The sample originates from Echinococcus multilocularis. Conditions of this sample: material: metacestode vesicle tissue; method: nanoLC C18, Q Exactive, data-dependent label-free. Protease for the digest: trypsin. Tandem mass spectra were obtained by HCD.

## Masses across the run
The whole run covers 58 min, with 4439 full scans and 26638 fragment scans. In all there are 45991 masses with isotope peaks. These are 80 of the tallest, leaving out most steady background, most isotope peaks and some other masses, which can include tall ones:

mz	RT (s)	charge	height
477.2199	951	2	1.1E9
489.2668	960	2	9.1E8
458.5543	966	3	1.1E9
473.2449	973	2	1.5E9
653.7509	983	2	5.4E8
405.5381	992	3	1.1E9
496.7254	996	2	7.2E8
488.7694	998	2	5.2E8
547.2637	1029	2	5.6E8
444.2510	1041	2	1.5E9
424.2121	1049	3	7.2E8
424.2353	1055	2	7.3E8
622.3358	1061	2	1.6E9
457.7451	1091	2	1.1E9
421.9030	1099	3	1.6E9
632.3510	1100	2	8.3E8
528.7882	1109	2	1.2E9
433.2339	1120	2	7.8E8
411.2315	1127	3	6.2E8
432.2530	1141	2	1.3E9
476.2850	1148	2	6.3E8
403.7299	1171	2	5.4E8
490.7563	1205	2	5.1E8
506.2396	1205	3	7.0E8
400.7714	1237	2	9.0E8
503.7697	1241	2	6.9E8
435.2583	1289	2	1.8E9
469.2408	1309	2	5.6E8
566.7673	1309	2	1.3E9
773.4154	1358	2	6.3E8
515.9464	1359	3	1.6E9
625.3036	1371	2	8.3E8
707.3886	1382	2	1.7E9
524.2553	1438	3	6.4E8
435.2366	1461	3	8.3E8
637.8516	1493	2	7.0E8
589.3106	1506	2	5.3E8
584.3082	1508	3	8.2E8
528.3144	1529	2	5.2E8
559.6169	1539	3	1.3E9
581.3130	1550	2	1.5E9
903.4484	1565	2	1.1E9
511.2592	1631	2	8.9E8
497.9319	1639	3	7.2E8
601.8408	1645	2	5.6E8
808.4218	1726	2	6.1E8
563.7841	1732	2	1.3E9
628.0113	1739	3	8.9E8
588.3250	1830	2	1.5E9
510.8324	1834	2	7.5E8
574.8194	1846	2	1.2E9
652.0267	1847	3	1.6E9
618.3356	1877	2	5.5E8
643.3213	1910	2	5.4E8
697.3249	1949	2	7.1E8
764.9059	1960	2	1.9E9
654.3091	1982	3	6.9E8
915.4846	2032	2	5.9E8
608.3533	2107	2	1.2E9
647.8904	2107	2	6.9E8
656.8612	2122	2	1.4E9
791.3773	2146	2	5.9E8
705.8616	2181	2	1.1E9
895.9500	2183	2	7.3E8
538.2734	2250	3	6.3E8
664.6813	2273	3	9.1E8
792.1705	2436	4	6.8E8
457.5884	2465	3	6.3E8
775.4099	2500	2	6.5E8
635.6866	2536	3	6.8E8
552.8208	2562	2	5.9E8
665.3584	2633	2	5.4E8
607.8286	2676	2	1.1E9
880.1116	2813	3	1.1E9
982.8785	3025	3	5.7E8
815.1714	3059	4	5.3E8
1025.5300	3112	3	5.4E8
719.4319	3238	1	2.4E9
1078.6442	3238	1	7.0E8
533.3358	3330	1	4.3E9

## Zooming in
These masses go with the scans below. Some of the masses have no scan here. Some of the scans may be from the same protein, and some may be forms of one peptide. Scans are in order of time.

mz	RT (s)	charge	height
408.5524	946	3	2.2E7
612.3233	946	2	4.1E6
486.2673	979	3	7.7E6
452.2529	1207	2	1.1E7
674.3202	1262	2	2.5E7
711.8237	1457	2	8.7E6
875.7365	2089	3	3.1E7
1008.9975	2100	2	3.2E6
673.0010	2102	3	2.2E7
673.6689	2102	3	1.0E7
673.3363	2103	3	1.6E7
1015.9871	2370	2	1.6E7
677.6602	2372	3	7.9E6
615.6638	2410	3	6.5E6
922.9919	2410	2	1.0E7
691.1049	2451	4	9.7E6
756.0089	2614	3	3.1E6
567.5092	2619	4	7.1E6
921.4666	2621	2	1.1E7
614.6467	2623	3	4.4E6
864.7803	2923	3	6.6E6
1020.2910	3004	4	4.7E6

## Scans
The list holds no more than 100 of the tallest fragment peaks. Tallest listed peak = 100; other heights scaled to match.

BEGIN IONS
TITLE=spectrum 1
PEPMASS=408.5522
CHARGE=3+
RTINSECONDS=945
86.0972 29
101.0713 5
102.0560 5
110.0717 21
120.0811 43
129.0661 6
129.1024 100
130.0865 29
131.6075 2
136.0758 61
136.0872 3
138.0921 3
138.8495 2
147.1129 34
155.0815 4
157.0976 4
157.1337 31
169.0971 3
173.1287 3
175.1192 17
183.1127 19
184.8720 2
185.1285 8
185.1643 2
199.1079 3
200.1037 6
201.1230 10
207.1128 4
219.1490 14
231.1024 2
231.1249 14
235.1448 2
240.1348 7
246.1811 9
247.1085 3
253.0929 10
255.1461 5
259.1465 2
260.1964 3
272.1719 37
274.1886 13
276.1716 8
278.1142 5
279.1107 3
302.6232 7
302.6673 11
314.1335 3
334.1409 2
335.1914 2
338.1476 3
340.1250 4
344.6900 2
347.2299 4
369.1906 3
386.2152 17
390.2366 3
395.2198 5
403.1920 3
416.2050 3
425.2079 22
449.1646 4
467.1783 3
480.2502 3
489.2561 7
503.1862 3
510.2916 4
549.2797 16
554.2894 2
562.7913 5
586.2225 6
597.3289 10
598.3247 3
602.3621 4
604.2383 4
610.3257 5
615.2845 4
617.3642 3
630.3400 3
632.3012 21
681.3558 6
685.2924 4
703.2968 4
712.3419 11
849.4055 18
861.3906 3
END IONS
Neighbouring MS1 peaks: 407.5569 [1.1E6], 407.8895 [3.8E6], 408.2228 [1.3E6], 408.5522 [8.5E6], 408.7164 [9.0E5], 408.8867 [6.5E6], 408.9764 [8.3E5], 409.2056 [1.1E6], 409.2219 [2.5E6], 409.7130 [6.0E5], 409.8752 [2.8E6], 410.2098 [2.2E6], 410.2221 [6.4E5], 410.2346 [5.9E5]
ID: VFKHDSYTVK, probability 0.99
Source protein: S-formylglutathione hydrolase (EmuJ_000438400, A0A068XXJ5)
Matched peaks: 110.0717 Imm-H, 120.0811 Imm-F, 129.1024 y1-H2O, 130.0865 y1-NH3, 136.0758 Imm-Y, 147.1129 y1, 219.1490 a2, 246.1811 y2, 340.1250 internal HDS, 347.2299 y3, 416.2050 y7-H2O(2+), 425.2079 y7(2+), 467.1783 internal DSYT, 480.2502 y8-H2O(2+), 489.2561 y8(2+), 503.1862 internal HDSY, 510.2916 y4, 562.7913 y9(2+), 597.3289 y5, 849.4055 y7

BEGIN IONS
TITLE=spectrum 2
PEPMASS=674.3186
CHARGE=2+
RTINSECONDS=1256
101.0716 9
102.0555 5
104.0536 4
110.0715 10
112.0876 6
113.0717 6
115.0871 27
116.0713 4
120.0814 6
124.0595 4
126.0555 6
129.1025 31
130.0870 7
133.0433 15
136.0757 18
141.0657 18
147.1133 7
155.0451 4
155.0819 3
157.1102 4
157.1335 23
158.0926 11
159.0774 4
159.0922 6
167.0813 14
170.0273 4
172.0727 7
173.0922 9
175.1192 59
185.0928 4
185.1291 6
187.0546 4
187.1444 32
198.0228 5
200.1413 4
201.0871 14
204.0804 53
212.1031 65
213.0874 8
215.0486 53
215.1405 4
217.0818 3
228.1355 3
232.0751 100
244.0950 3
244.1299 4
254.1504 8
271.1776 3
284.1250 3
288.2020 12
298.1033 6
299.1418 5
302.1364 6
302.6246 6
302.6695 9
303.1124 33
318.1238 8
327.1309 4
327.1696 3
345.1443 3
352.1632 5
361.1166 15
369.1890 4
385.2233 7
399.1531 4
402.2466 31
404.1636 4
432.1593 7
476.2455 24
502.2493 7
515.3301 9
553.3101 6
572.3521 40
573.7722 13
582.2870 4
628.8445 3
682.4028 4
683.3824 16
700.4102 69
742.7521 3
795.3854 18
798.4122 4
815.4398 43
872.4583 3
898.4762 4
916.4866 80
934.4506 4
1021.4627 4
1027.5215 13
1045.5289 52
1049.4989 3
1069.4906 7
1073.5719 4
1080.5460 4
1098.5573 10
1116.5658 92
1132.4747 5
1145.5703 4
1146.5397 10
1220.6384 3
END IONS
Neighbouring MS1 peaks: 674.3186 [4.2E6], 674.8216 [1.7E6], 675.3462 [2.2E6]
ID: AC(+57.02)AETDQGINLR, probability 0.99
Source protein: S-formylglutathione hydrolase (EmuJ_000438400, A0A068XXJ5)
Matched peaks: 101.0716 Imm-Q, 102.0555 Imm-E, 112.0876 Imm-R-NH3, 133.0433 Imm-C(cam), 157.1102 y1-H2O, 158.0926 y1-NH3, 173.0922 internal AE-CO, 175.1192 y1, 200.1413 internal IN-CO, 201.0871 internal AE, 204.0804 a2, 217.0818 internal TD, 228.1355 internal IN, 232.0751 b2, 244.0950 internal DQ, 271.1776 y2-NH3, 284.1250 internal AET-H2O, 288.2020 y2, 302.1364 internal AET, 303.1124 b3, 361.1166 internal C(+57.02)AE, 385.2233 y3-NH3, 402.2466 y3, 404.1636 a4, 432.1593 b4, 515.3301 y4, 572.3521 y5, 683.3824 y6-NH3, 700.4102 y6, 798.4122 y7-NH3, 815.4398 y7, 898.4762 y8-H2O, 916.4866 y8, 1027.5215 y9-H2O, 1045.5289 y9, 1098.5573 y10-H2O, 1116.5658 y10

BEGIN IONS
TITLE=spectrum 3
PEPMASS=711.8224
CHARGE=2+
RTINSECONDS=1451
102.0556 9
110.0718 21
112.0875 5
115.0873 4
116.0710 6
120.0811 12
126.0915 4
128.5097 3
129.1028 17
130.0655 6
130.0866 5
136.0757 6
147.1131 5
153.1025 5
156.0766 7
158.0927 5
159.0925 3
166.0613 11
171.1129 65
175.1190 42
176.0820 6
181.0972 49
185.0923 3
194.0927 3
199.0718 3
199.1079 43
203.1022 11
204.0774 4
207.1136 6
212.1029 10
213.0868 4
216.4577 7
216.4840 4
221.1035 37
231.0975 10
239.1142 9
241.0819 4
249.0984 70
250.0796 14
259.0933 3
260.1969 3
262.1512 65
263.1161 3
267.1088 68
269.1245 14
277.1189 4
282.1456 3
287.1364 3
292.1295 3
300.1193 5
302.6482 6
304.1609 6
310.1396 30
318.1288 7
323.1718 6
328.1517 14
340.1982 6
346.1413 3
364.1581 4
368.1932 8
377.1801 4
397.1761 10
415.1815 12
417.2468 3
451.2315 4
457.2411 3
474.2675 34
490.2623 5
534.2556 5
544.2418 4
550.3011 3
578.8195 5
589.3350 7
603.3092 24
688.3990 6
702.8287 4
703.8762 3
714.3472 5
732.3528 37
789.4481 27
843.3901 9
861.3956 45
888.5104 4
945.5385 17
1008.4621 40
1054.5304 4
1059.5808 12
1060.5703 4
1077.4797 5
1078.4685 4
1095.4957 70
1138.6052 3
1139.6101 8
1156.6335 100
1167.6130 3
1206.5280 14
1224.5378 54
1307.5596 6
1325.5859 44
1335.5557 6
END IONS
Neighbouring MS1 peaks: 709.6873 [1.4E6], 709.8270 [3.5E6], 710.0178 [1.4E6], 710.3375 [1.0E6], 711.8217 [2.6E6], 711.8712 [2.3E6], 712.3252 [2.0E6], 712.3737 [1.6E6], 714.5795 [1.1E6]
ID: PTESFEEEGLER, probability 0.99
Source protein: 26S proteasome non-ATPase regulatory subunit 6 (EmuJ_000960400, A0A068YI69)
Matched peaks: 102.0556 Imm-E, 112.0875 Imm-R-NH3, 120.0811 Imm-F, 158.0927 y1-NH3, 171.1129 a2, 175.1190 y1, 181.0972 b2-H2O, 199.1079 b2, 203.1022 internal TE-CO, 213.0868 internal TE-H2O, 231.0975 internal TE, 241.0819 internal EE-H2O, 259.0933 internal EE, 277.1189 internal FE, 287.1364 y2-NH3, 300.1193 internal TES-H2O, 304.1609 y2, 310.1396 b3-H2O, 318.1288 internal TES, 328.1517 b3, 397.1761 b4-H2O, 415.1815 b4, 417.2468 y3, 457.2411 y4-NH3, 474.2675 y4, 544.2418 b5-H2O, 603.3092 y5, 714.3472 y6-H2O, 732.3528 y6, 843.3901 y7-H2O, 861.3956 y7, 1008.4621 y8, 1077.4797 y9-H2O, 1078.4685 y9-NH3, 1095.4957 y9, 1206.5280 y10-H2O, 1224.5378 y10, 1325.5859 y11
Probable second peptide in the scan: EHPNGVTVVLDSR, charge 2, m/z 711.87; its peaks: 262.1512 y2, 267.1088 b2, 377.1801 y3, 490.2623 y4, 589.3350 y5, 688.3990 y6, 789.4481 y7, 888.5104 y8, 945.5385 y9, 1059.5808 y10, 1156.6335 y11

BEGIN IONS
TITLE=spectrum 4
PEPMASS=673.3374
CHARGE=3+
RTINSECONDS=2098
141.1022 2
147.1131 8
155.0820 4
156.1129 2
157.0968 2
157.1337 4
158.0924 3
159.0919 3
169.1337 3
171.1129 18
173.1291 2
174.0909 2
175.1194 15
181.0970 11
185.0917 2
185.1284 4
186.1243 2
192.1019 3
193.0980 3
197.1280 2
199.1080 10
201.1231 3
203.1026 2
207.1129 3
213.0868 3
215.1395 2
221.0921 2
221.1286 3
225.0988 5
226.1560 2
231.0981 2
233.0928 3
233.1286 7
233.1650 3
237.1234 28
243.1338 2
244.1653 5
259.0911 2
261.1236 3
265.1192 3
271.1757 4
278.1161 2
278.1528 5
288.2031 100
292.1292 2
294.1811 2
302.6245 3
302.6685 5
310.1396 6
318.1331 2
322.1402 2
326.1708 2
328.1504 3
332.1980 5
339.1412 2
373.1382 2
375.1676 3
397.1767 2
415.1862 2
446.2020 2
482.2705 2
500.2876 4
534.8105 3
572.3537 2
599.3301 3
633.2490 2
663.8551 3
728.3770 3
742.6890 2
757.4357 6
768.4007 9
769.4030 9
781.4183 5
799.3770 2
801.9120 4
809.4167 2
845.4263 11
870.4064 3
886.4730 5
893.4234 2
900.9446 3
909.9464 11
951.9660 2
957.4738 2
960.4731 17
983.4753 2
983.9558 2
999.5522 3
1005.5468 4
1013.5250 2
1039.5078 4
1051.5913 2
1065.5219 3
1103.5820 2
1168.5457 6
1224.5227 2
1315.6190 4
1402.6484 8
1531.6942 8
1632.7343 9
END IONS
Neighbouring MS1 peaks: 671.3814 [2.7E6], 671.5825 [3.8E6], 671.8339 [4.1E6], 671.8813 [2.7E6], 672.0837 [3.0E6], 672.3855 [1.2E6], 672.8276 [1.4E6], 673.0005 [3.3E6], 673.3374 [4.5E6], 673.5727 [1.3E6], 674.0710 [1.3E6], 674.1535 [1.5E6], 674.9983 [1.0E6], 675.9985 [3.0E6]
ID: PTESFEEEGLERIPDLR selected as M+1, probability 0.99
Source protein: 26S proteasome non-ATPase regulatory subunit 6 (EmuJ_000960400, A0A068YI69)
Matched peaks: 158.0924 y1-NH3, 171.1129 a2, 175.1194 y1, 181.0970 b2-H2O, 185.0917 internal PD-CO, 199.1080 b2, 203.1026 internal TE-CO, 213.0868 internal PD, 215.1395 internal LE-CO, 231.0981 internal TE, 243.1338 internal LE, 259.0911 internal EE, 271.1757 y2-NH3, 288.2031 y2, 310.1396 b3-H2O, 326.1708 internal IPD, 328.1504 b3, 397.1767 b4-H2O, 415.1862 b4, 482.2705 y4-H2O, 500.2876 y4, 534.8105 y9(2+), 599.3301 y10(2+), 663.8551 y11(2+), 728.3770 y12(2+), 799.3770 b14-NH3(2+), 801.9120 y13(2+), 845.4263 y14(2+), 900.9446 y15-H2O(2+), 909.9464 y15(2+), 951.9660 y16-NH3(2+), 960.4731 y16(2+), 1051.5913 y9-NH3

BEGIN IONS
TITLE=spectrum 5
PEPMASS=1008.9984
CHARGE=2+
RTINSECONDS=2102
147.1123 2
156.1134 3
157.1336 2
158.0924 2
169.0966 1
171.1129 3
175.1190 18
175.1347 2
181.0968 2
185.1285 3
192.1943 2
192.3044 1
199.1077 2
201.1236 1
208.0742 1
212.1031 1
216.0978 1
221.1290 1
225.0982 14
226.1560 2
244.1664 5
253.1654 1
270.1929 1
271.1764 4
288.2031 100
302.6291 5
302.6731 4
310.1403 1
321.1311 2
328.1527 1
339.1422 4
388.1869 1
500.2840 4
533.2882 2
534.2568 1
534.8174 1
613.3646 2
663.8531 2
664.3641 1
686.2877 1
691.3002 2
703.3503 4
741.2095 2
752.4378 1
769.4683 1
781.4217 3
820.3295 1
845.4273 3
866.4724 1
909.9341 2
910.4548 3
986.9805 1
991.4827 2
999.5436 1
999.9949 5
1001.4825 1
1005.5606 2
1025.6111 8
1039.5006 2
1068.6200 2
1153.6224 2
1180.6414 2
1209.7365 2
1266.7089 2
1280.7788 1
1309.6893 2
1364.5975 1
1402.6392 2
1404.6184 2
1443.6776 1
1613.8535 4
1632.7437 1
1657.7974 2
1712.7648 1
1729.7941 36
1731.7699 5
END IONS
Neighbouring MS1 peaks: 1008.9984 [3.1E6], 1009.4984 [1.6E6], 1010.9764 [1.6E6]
Against scan 3, the neutral mass is about 594.35 Da heavier. Shared peaks include scan 3's b2, b3 and y1. Shifted by that mass: that scan's y4 to 1068.6200 (y9 here).
ID: PTESFEEEGLERIPDLR, probability 0.99
Source protein: 26S proteasome non-ATPase regulatory subunit 6 (EmuJ_000960400, A0A068YI69)
Matched peaks: 158.0924 y1-NH3, 171.1129 a2, 175.1190 y1, 181.0968 b2-H2O, 199.1077 b2, 270.1929 y2-H2O, 271.1764 y2-NH3, 288.2031 y2, 310.1403 b3-H2O, 328.1527 b3, 500.2840 y4, 534.8174 y9(2+), 613.3646 y5, 663.8531 y11(2+), 691.3002 b6, 752.4378 y6-NH3, 769.4683 y6, 820.3295 b7, 845.4273 y14(2+), 909.9341 y15(2+), 999.9949 precursor-H2O(2+), 1068.6200 y9, 1180.6414 y10-NH3, 1309.6893 y11-NH3, 1404.6184 b12, 1712.7648 b15-NH3, 1729.7941 b15

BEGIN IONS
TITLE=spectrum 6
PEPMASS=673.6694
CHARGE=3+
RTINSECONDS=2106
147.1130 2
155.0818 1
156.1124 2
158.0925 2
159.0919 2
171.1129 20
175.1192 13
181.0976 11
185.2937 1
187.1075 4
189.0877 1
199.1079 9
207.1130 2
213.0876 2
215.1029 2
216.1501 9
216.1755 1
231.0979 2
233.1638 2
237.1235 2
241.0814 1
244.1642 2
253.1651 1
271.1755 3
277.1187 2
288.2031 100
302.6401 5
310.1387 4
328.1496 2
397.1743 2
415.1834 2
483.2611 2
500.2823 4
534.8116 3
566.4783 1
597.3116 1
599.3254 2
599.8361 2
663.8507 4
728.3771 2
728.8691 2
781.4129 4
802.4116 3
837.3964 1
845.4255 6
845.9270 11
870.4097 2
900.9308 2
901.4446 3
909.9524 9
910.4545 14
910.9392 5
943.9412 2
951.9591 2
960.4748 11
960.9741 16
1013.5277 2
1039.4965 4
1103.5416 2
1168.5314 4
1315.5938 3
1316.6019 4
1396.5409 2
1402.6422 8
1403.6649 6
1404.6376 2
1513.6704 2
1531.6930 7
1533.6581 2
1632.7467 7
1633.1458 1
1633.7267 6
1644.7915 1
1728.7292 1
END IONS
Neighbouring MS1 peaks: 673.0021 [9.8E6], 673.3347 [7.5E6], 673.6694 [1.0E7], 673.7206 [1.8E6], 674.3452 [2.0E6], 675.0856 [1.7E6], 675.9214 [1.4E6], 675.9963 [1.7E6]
ID: PTESFEEEGLERIPDLR selected as M+2, probability 0.99
Source protein: 26S proteasome non-ATPase regulatory subunit 6 (EmuJ_000960400, A0A068YI69)
Matched peaks: 158.0925 y1-NH3, 171.1129 a2, 175.1192 y1, 181.0976 b2-H2O, 199.1079 b2, 213.0876 internal PD, 231.0979 internal TE, 271.1755 y2-NH3, 277.1187 internal FE, 288.2031 y2, 310.1387 b3-H2O, 328.1496 b3, 397.1743 b4-H2O, 415.1834 b4, 483.2611 y4-NH3, 500.2823 y4, 534.8116 y9(2+), 599.3254 y10(2+), 663.8507 y11(2+), 728.3771 y12(2+), 845.4255 y14(2+), 845.9270 y14(2+) isotope, 901.4446 y15-NH3(2+), 909.9524 y15(2+), 910.4545 y15(2+) isotope, 951.9591 y16-NH3(2+), 960.4748 y16(2+), 960.9741 y16(2+) isotope, 1404.6376 b12

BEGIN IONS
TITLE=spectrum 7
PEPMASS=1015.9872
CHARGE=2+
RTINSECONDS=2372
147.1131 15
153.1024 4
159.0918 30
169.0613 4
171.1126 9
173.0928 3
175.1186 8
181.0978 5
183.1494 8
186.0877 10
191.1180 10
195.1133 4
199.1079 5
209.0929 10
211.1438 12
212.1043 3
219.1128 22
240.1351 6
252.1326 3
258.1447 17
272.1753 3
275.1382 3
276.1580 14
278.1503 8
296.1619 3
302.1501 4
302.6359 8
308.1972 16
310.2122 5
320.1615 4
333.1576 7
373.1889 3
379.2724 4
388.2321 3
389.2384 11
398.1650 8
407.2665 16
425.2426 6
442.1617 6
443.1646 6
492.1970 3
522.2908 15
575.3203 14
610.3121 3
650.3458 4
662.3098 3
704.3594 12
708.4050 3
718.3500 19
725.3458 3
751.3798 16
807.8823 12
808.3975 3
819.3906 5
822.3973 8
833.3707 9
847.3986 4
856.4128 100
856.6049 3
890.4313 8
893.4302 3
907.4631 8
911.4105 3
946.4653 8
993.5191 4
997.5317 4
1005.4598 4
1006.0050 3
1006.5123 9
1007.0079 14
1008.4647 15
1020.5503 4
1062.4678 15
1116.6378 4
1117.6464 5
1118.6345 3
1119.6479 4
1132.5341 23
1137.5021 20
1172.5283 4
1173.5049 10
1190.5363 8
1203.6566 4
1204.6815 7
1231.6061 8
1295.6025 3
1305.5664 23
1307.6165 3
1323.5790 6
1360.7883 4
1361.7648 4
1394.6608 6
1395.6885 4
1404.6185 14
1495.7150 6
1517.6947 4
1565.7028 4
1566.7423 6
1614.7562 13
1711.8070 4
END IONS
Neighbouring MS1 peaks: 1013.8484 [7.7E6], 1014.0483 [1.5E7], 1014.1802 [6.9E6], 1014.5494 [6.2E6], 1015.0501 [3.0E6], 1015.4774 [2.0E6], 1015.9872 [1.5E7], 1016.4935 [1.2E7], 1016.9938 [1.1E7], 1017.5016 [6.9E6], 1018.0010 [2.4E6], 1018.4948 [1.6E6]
ID: FATPPLVDQGDADEWLEK, probability 0.99
Source protein: S-formylglutathione hydrolase (EmuJ_000438400, A0A068XXJ5)
Matched peaks: 147.1131 y1, 159.0918 Imm-W, 171.1126 internal TP-CO, 173.0928 internal AT, 181.0978 internal TP-H2O, 183.1494 internal PL-CO, 186.0877 internal QG, 191.1180 a2, 195.1133 internal PP, 199.1079 internal TP, 211.1438 internal PL, 219.1128 b2, 258.1447 y2-H2O, 276.1580 y2, 278.1503 internal TPP-H2O, 296.1619 internal TPP, 302.1501 b3-H2O, 308.1972 internal PPL, 310.2122 internal PLV, 320.1615 b3, 389.2384 y3, 407.2665 internal PPLV, 425.2426 internal PLVD, 522.2908 internal PPLVD, 575.3203 y4, 704.3594 y5, 708.4050 b7-H2O, 807.8823 y14(2+), 819.3906 y6, 847.3986 y15-H2O(2+), 856.4128 y15(2+), 890.4313 y7, 1005.4598 y8, 1062.4678 y9, 1172.5283 y10-H2O, 1173.5049 y10-NH3, 1190.5363 y10, 1305.5664 y11, 1404.6185 y12, 1517.6947 y13, 1614.7562 y14, 1711.8070 y15

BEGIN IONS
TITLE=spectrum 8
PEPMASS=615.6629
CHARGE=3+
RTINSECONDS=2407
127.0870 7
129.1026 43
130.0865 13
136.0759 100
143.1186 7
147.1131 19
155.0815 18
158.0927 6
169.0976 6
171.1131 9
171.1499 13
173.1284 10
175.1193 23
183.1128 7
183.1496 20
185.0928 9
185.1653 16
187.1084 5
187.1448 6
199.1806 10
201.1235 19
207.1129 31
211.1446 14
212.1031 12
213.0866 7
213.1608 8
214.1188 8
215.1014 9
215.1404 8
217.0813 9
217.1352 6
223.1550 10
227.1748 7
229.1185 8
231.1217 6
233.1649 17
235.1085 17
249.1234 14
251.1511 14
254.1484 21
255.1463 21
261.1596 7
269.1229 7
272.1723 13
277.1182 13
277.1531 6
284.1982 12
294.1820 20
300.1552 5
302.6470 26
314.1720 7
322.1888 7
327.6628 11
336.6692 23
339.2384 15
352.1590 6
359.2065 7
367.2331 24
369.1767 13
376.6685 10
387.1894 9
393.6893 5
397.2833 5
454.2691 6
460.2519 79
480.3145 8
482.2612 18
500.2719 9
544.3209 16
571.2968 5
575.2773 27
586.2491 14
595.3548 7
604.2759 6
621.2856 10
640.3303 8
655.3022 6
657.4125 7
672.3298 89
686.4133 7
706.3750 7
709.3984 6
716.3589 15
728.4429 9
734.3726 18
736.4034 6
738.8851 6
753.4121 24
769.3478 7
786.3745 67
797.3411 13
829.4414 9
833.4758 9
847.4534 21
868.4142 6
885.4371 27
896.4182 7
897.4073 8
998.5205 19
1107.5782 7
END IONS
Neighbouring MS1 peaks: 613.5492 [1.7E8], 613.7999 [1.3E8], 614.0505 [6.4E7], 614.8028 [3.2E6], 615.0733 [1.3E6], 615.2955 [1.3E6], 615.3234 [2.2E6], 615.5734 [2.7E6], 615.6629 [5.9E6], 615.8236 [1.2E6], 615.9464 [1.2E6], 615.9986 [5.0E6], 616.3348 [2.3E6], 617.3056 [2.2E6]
ID: YASELGLILVNPDTSPR, probability 0.99
Source protein: S-formylglutathione hydrolase (EmuJ_000438400, A0A068XXJ5)
Matched peaks: 136.0759 Imm-Y, 143.1186 internal LG-CO, 158.0927 y1-NH3, 171.1131 internal LG, 175.1193 y1, 185.0928 internal SP, 185.1653 internal LV-CO, 199.1806 internal LI-CO, 207.1129 a2, 212.1031 internal NP, 213.0866 internal PD, 213.1608 internal LV, 214.1188 internal VN, 217.0813 internal SE, 227.1748 internal LI, 235.1085 b2, 255.1463 y2-NH3, 272.1723 y2, 284.1982 internal LGL, 300.1552 internal ELG, 327.6628 y6-H2O(2+), 336.6692 y6(2+), 359.2065 y3, 387.1894 internal SELG, 393.6893 y7(2+), 397.2833 internal LGLI, 460.2519 y4, 575.2773 y5, 621.2856 b6, 655.3022 y6-NH3, 672.3298 y6, 706.3750 a7, 716.3589 b7-H2O, 734.3726 b7, 753.4121 y14-H2O(2+), 769.3478 y7-NH3, 786.3745 y7, 829.4414 b8-H2O, 847.4534 b8, 868.4142 y8-NH3, 885.4371 y8, 998.5205 y9

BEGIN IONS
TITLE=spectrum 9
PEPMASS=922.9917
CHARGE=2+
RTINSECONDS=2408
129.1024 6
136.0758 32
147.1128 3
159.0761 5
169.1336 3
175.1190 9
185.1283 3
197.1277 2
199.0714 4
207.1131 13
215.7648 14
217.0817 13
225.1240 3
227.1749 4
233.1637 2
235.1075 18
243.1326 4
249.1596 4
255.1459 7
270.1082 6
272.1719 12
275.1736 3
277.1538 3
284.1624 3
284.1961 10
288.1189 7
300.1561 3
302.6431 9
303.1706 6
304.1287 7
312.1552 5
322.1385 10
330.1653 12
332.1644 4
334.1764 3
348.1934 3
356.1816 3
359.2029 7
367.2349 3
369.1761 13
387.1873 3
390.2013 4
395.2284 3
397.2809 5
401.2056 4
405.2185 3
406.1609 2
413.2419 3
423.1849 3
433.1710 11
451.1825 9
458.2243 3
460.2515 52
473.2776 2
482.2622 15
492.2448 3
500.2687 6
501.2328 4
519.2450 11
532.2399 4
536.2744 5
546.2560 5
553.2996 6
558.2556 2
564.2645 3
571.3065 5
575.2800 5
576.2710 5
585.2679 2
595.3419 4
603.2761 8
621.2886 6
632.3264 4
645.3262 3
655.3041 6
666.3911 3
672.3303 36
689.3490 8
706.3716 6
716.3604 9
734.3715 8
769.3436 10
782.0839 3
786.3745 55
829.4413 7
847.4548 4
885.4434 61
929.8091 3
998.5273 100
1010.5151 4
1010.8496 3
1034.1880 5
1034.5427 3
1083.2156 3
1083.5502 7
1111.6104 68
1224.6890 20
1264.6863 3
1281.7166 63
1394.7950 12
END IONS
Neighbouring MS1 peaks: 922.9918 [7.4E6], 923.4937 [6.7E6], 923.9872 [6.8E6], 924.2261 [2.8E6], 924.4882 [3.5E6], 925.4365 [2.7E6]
The same neutral mass as scan 8, at another charge and at about the same time. The peaks in common include scan 8's y2, y3, y4, y5, y6, y7, y8 and y9.
ID: YASELGLILVNPDTSPR, probability 0.99
Source protein: S-formylglutathione hydrolase (EmuJ_000438400, A0A068XXJ5)
Matched peaks: 136.0758 Imm-Y, 159.0761 internal AS, 175.1190 y1, 199.0714 internal SE-H2O, 207.1131 a2, 217.0817 internal SE, 225.1240 internal EL-H2O, 227.1749 internal LI, 235.1075 b2, 243.1326 internal EL, 255.1459 y2-NH3, 270.1082 internal ASE-H2O, 272.1719 y2, 284.1961 internal LGL, 288.1189 internal ASE, 300.1561 internal ELG, 304.1287 b3-H2O, 312.1552 internal SEL-H2O, 322.1385 b3, 330.1653 internal SEL, 359.2029 y3, 387.1873 internal SELG, 397.2809 internal LGLI, 401.2056 internal ASEL, 413.2419 internal ELGL, 423.1849 a4, 433.1710 b4-H2O, 451.1825 b4, 460.2515 y4, 536.2744 a5, 546.2560 b5-H2O, 558.2556 y5-NH3, 564.2645 b5, 575.2800 y5, 603.2761 b6-H2O, 621.2886 b6, 655.3041 y6-NH3, 672.3303 y6, 716.3604 b7-H2O, 734.3715 b7, 769.3436 y7-NH3, 786.3745 y7, 829.4413 b8-H2O, 847.4548 b8, 885.4434 y8, 998.5273 y9, 1111.6104 y10, 1224.6890 y11, 1264.6863 y12-NH3, 1281.7166 y12, 1394.7950 y13

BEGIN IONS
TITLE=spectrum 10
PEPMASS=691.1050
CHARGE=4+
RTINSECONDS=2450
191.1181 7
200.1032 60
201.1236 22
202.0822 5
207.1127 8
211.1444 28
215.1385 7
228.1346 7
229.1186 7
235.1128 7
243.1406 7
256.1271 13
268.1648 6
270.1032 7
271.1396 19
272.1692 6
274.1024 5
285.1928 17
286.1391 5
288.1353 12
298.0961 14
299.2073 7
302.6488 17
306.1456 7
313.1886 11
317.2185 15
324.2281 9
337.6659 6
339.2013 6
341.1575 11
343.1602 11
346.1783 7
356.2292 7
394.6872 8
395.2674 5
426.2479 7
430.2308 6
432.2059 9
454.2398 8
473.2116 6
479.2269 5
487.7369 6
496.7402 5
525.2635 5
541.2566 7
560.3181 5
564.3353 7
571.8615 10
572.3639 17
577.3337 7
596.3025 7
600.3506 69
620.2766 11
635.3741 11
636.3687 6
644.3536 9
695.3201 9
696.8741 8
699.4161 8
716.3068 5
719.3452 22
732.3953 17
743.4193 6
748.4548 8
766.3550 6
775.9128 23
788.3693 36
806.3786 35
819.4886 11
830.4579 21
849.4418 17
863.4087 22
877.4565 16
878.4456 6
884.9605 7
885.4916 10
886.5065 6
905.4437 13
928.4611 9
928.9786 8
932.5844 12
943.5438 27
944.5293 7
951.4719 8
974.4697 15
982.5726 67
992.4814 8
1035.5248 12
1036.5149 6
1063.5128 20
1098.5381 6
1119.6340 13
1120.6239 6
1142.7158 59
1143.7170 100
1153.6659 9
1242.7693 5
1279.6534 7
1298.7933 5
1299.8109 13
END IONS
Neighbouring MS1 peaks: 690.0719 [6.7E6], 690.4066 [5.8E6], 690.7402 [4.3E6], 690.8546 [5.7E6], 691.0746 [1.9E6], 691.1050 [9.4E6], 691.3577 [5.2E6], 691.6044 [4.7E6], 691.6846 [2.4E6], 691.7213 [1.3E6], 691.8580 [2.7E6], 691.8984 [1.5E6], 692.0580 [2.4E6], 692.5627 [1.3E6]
ID: NSDRFVSVSAFSAIC(+57.02)HPSVVPWGIK selected as M+1, probability 0.99
Source protein: S-formylglutathione hydrolase (EmuJ_000438400, A0A068XXJ5)
Matched peaks: 202.0822 b2, 288.1353 internal SAF-H2O, 299.2073 y3-H2O, 306.1456 internal SAF, 317.2185 y3, 341.1575 internal PWG, 394.6872 b7-H2O(2+), 473.2116 b4, 487.7369 b9-H2O(2+), 496.7402 b9(2+), 560.3181 y10(2+), 600.3506 y5, 620.2766 b5, 696.8741 y12(2+), 699.4161 y6, 719.3452 b6, 732.3953 y13(2+), 775.9128 y14(2+), 788.3693 b7-H2O, 806.3786 b7, 849.4418 y15(2+), 877.4565 a8, 884.9605 y16(2+), 905.4437 b8, 974.4697 b9-H2O, 982.5726 y9, 992.4814 b9, 1035.5248 a10, 1063.5128 b10, 1119.6340 y10, 1279.6534 y11

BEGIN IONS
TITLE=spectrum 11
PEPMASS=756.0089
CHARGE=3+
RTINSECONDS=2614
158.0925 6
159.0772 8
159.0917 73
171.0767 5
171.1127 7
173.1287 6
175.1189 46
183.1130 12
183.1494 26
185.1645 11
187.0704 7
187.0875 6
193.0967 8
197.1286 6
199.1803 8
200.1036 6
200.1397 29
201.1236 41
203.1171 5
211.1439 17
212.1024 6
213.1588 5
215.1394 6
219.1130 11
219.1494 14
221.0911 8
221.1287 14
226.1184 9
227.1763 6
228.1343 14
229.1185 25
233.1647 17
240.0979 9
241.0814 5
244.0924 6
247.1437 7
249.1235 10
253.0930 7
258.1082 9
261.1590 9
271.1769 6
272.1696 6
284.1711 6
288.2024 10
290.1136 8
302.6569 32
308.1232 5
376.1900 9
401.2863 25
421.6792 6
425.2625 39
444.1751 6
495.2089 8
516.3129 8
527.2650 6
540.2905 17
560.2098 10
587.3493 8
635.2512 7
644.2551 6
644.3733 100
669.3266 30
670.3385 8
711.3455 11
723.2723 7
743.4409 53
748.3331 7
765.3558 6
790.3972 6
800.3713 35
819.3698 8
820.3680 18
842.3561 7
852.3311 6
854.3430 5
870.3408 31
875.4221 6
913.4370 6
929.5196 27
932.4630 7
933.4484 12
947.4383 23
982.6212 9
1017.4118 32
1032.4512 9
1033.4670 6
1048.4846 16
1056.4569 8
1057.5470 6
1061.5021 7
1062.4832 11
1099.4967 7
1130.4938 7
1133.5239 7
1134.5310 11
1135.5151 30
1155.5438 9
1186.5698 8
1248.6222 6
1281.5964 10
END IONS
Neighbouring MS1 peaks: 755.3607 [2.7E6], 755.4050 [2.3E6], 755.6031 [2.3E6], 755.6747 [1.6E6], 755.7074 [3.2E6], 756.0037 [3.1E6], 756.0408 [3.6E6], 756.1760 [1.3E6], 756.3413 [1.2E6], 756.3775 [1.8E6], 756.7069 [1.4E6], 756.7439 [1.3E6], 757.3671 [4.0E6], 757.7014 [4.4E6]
ID: GYDHSYFFISTFMEDHLR selected as M+1, probability 0.99
Source protein: S-formylglutathione hydrolase (EmuJ_000438400, A0A068XXJ5)
Matched peaks: 158.0925 y1-NH3, 175.1189 y1, 193.0967 a2, 221.0911 b2, 271.1769 y2-NH3, 288.2024 y2, 308.1232 a3, 425.2625 y3, 540.2905 y4, 560.2098 b5, 669.3266 y5, 723.2723 b6, 800.3713 y6, 852.3311 b7-H2O, 870.3408 b7, 947.4383 y7, 1017.4118 b8, 1048.4846 y8, 1130.4938 b9, 1135.5151 y9

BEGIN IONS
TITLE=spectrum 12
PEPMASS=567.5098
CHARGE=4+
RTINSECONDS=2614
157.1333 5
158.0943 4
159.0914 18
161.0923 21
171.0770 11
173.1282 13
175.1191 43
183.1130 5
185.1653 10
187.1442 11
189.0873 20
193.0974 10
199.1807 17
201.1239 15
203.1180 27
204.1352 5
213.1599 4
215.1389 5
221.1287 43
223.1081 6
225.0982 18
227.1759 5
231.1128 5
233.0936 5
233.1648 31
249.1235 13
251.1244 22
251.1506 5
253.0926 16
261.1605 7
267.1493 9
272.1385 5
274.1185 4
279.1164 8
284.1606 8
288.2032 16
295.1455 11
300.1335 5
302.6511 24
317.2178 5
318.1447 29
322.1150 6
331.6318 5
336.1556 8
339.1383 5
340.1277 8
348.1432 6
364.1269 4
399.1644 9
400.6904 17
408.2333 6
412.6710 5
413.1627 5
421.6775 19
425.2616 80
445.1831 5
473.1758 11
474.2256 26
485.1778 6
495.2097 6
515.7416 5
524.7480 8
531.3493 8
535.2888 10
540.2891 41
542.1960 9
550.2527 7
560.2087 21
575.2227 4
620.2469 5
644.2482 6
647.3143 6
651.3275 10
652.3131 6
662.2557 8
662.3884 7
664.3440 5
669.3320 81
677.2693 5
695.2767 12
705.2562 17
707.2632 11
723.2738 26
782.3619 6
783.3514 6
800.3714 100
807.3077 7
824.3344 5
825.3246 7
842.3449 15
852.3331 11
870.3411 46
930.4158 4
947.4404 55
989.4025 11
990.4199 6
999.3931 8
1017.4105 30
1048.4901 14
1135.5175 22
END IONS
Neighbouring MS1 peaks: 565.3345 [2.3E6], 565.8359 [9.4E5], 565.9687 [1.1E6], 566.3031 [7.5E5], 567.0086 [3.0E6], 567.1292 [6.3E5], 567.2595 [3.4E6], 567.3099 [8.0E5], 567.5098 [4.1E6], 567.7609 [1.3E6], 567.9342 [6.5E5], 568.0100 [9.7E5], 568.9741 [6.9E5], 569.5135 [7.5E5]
ID: GYDHSYFFISTFMEDHLR selected as M+2, probability 0.99
Source protein: S-formylglutathione hydrolase (EmuJ_000438400, A0A068XXJ5)
Matched peaks: 158.0943 y1-NH3, 161.0923 internal ST-CO, 171.0770 internal ST-H2O, 173.1282 internal IS-CO, 175.1191 y1, 183.1130 internal IS-H2O, 189.0873 internal ST, 193.0974 a2, 201.1239 internal IS, 221.1287 internal TF-CO, 225.0982 internal HS, 231.1128 internal TF-H2O, 233.1648 internal FI-CO, 249.1235 internal TF, 251.1506 internal HL, 253.0926 internal DH, 261.1605 internal FI, 267.1493 internal FF-CO, 279.1164 internal FM, 288.2032 y2, 295.1455 internal FF, 318.1447 internal STF-H2O, 322.1150 internal DHS-H2O, 336.1556 internal STF, 340.1277 internal DHS, 400.6904 y6(2+), 408.2333 y3-NH3, 425.2616 y3, 445.1831 a4, 473.1758 b4, 474.2256 y7(2+), 515.7416 y8-H2O(2+), 524.7480 y8(2+), 540.2891 y4, 542.1960 b5-H2O, 560.2087 b5, 651.3275 y5-H2O, 669.3320 y5, 695.2767 a6, 705.2562 b6-H2O, 723.2738 b6, 782.3619 y6-H2O, 783.3514 y6-NH3, 800.3714 y6, 842.3449 a7, 852.3331 b7-H2O, 870.3411 b7, 930.4158 y7-NH3, 947.4404 y7, 989.4025 b16(2+), 999.3931 b8-H2O, 1017.4105 b8, 1048.4901 y8, 1135.5175 y9

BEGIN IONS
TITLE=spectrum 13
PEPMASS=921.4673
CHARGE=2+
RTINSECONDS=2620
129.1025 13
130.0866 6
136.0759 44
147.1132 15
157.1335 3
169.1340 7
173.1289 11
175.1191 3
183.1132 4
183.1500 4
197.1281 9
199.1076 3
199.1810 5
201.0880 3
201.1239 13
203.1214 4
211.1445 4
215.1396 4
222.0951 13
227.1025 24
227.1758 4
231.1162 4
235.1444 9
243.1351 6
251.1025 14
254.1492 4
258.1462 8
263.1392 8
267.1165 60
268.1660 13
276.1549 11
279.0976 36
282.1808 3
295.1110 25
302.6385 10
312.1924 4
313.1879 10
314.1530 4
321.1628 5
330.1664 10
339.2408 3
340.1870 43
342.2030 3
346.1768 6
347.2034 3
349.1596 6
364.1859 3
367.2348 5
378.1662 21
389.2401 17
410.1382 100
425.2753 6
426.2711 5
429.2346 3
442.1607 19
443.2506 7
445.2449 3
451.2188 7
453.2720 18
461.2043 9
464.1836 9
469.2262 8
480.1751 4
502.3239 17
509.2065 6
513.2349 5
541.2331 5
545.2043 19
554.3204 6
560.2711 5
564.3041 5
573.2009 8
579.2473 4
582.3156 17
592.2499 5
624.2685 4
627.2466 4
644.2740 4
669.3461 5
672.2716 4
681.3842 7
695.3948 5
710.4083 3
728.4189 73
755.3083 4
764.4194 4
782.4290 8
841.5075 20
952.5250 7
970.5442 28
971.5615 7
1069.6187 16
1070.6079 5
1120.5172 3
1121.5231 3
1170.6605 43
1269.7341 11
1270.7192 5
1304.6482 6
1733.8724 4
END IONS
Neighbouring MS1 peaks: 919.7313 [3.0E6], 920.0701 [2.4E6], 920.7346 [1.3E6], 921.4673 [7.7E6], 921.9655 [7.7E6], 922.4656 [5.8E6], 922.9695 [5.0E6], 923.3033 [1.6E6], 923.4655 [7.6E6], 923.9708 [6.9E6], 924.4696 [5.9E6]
ID: MYDYVTVELPEIIEK, probability 0.99
Source protein: S-formylglutathione hydrolase (EmuJ_000438400, A0A068XXJ5)
Matched peaks: 129.1025 y1-H2O, 130.0866 y1-NH3, 136.0759 Imm-Y, 147.1132 y1, 173.1289 internal VT-CO, 183.1132 internal VT-H2O, 183.1500 internal LP-CO, 199.1076 internal PE-CO, 199.1810 internal II-CO, 201.1239 internal VT, 211.1445 internal LP, 215.1396 internal EL-CO, 227.1025 internal PE, 227.1758 internal II, 235.1444 internal YV-CO, 243.1351 internal EL, 251.1025 internal YD-CO, 258.1462 y2-H2O, 263.1392 internal YV, 267.1165 a2, 276.1549 y2, 279.0976 internal YD, 295.1110 b2, 330.1664 internal TVE, 340.1870 internal ELP, 342.2030 internal VEL, 346.1768 internal YVT-H2O, 364.1859 internal YVT, 378.1662 internal DYV, 389.2401 y3, 410.1382 b3, 429.2346 internal VTVE, 442.1607 internal YDY, 443.2506 internal TVEL, 453.2720 internal LPEI, 469.2262 internal ELPE, 502.3239 y4, 541.2331 internal YDYV, 545.2043 a4, 573.2009 b4, 582.3156 internal PEIIE, 644.2740 a5, 672.2716 b5, 710.4083 y6-H2O, 728.4189 y6, 755.3083 b6-H2O, 841.5075 y7, 952.5250 y8-H2O, 970.5442 y8, 1069.6187 y9, 1170.6605 y10, 1269.7341 y11

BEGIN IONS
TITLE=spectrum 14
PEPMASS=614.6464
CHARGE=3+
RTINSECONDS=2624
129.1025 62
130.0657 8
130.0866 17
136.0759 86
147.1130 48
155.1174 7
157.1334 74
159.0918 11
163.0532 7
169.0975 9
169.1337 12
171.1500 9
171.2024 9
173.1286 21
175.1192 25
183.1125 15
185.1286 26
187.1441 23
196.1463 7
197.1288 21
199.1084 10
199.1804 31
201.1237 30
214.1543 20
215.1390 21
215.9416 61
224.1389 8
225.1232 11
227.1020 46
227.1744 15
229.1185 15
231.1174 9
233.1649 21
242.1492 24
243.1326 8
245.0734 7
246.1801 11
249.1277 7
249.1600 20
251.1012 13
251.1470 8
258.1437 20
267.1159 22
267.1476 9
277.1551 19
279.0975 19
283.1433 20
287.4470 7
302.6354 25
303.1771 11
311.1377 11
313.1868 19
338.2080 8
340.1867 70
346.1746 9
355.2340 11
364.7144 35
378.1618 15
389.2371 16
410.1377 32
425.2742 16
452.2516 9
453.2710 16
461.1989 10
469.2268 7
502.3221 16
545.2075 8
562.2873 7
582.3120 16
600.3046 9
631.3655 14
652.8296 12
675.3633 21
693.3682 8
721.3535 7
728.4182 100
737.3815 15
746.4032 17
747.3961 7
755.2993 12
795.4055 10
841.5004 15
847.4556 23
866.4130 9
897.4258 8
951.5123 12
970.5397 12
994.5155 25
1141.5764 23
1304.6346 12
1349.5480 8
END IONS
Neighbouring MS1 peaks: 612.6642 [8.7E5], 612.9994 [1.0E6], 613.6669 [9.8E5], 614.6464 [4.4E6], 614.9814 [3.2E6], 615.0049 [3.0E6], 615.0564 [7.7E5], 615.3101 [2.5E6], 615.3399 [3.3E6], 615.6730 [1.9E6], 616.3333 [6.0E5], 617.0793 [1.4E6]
The same neutral mass as scan 13, in a different charge state and at about the same time. Recurring here: scan 13's b3, y1, y3, y4, y6, y7 and y8.
ID: MYDYVTVELPEIIEK, probability 0.99
Source protein: S-formylglutathione hydrolase (EmuJ_000438400, A0A068XXJ5)
Matched peaks: 129.1025 y1-H2O, 130.0657 y2-NH3(2+), 130.0866 y1-NH3, 136.0759 Imm-Y, 147.1130 y1, 258.1437 y2-H2O, 267.1159 a2, 340.1867 internal ELP, 364.7144 y6(2+), 389.2371 y3, 410.1377 b3, 453.2710 internal LPEI, 469.2268 internal ELPE, 502.3221 y4, 582.3120 internal PEIIE, 631.3655 y5, 728.4182 y6, 755.2993 b6-H2O, 841.5004 y7, 970.5397 y8

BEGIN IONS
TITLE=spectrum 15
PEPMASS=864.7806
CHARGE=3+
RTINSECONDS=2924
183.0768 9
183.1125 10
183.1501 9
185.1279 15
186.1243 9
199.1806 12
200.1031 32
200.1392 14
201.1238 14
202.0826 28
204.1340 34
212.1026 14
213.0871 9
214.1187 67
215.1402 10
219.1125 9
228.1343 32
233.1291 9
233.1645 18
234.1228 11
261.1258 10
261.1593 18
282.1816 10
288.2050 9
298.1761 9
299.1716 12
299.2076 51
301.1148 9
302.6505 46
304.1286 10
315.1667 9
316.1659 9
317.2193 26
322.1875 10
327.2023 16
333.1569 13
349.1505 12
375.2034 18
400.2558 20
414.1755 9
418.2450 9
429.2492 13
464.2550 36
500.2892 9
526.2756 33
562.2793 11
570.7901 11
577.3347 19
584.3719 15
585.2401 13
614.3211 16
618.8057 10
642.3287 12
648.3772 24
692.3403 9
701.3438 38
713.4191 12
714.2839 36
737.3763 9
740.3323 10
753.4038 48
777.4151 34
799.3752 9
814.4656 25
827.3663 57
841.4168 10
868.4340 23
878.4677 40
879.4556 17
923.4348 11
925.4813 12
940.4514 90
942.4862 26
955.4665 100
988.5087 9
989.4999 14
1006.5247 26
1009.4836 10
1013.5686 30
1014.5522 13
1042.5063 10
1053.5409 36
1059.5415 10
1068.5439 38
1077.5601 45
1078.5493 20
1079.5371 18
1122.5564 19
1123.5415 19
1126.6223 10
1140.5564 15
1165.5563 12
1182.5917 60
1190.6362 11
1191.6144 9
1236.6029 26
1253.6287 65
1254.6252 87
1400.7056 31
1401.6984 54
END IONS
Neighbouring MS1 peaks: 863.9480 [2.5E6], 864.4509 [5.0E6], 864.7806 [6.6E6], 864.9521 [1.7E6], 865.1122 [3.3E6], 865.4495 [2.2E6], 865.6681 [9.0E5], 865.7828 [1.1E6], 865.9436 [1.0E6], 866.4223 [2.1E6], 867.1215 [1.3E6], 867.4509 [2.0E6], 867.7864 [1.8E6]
ID: no confident match
Several fragments fit a peptide of similar m/z: VGGLFANLSDNLGFFR, charge 2, m/z 863.95; its peaks: 214.1187 b3, 322.1875 y2, 327.2023 b4, 526.2756 y4, 753.4038 y6, 868.4340 y7, 955.4665 y8, 1068.5439 y9, 1182.5917 y10, 1253.6287 y11

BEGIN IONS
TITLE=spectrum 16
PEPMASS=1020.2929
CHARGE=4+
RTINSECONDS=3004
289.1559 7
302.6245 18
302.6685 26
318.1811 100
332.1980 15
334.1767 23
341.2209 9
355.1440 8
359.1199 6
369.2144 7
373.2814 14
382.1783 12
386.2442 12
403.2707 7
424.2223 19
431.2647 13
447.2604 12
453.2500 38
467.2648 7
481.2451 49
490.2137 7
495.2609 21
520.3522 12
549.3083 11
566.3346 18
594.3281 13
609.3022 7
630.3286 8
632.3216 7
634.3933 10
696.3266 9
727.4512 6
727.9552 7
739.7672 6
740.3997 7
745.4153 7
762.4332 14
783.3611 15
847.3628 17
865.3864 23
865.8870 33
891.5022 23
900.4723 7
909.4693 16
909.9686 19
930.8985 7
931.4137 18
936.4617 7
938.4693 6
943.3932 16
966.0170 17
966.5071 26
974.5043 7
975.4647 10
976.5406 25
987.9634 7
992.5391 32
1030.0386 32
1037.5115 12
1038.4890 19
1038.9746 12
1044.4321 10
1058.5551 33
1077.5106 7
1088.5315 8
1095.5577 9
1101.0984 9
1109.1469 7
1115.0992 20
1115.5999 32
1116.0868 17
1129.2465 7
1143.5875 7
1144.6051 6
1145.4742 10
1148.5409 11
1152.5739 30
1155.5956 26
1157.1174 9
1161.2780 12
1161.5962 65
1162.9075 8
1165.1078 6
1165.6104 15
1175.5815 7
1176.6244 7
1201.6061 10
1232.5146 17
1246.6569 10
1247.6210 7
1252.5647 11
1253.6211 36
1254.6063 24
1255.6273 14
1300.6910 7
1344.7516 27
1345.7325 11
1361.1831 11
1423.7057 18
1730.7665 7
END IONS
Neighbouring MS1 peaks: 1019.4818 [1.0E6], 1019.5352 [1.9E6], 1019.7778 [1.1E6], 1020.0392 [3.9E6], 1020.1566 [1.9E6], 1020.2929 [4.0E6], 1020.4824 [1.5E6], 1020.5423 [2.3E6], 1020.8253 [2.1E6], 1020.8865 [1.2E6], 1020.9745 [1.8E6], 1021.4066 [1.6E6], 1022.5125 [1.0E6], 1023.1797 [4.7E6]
ID: FAVYIPPC(+57.02)YSLEKPRPVVFFLQGLTC(+57.02)TEQNFIIK selected as M+3, probability 0.85
Source protein: S-formylglutathione hydrolase (EmuJ_000438400, A0A068XXJ5)
Matched peaks: 318.1811 b3, 334.1767 internal AVY, 355.1440 internal PPC(+57.02), 373.2814 y3, 447.2604 internal AVYI, 453.2500 a4, 481.2451 b4, 520.3522 y4, 566.3346 a5, 594.3281 b5, 634.3933 y5, 745.4153 y6-NH3, 891.5022 y7, 992.5391 y8, 1152.5739 y9, 1161.2780 y29(3+), 1253.6211 y10

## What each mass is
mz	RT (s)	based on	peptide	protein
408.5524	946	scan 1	VFKHDSYTVK	S-formylglutathione hydrolase (A0A068XXJ5)
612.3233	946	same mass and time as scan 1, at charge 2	VFKHDSYTVK	S-formylglutathione hydrolase (A0A068XXJ5)
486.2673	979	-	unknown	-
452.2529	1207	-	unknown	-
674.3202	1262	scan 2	AC(+57.02)AETDQGINLR	S-formylglutathione hydrolase (A0A068XXJ5)
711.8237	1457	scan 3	PTESFEEEGLER	26S proteasome non-ATPase regulatory subunit 6 (A0A068YI69)
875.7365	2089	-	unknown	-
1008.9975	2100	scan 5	PTESFEEEGLERIPDLR	26S proteasome non-ATPase regulatory subunit 6 (A0A068YI69)
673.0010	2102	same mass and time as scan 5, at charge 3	PTESFEEEGLERIPDLR	26S proteasome non-ATPase regulatory subunit 6 (A0A068YI69)
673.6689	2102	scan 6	PTESFEEEGLERIPDLR selected as M+2	26S proteasome non-ATPase regulatory subunit 6 (A0A068YI69)
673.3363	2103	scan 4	PTESFEEEGLERIPDLR selected as M+1	26S proteasome non-ATPase regulatory subunit 6 (A0A068YI69)
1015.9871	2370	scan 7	FATPPLVDQGDADEWLEK	S-formylglutathione hydrolase (A0A068XXJ5)
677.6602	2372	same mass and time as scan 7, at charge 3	FATPPLVDQGDADEWLEK	S-formylglutathione hydrolase (A0A068XXJ5)
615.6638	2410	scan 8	YASELGLILVNPDTSPR	S-formylglutathione hydrolase (A0A068XXJ5)
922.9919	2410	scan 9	YASELGLILVNPDTSPR	S-formylglutathione hydrolase (A0A068XXJ5)
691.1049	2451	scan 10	NSDRFVSVSAFSAIC(+57.02)HPSVVPWGIK selected as M+1	S-formylglutathione hydrolase (A0A068XXJ5)
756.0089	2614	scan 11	GYDHSYFFISTFMEDHLR selected as M+1	S-formylglutathione hydrolase (A0A068XXJ5)
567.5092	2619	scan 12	GYDHSYFFISTFMEDHLR selected as M+2	S-formylglutathione hydrolase (A0A068XXJ5)
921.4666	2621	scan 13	MYDYVTVELPEIIEK	S-formylglutathione hydrolase (A0A068XXJ5)
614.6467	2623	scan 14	MYDYVTVELPEIIEK	S-formylglutathione hydrolase (A0A068XXJ5)
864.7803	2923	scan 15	unknown	-
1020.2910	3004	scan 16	FAVYIPPC(+57.02)YSLEKPRPVVFFLQGLTC(+57.02)TEQNFIIK selected as M+3	S-formylglutathione hydrolase (A0A068XXJ5)

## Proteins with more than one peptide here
- Scans 1, 2, 7, 8, 9, 10, 11, 12, 13, 14 and 16: 8 peptides of S-formylglutathione hydrolase (EmuJ_000438400, A0A068XXJ5). These scans cover residues 18-27, 32-65, 71-87, 121-135, 163-187, 215-232, 242-253 and 257-274 of its 283 residues.
- Scans 3, 4, 5 and 6: 2 peptides of 26S proteasome non-ATPase regulatory subunit 6 (EmuJ_000960400, A0A068YI69). These scans cover residues 2-18 of its 391 residues.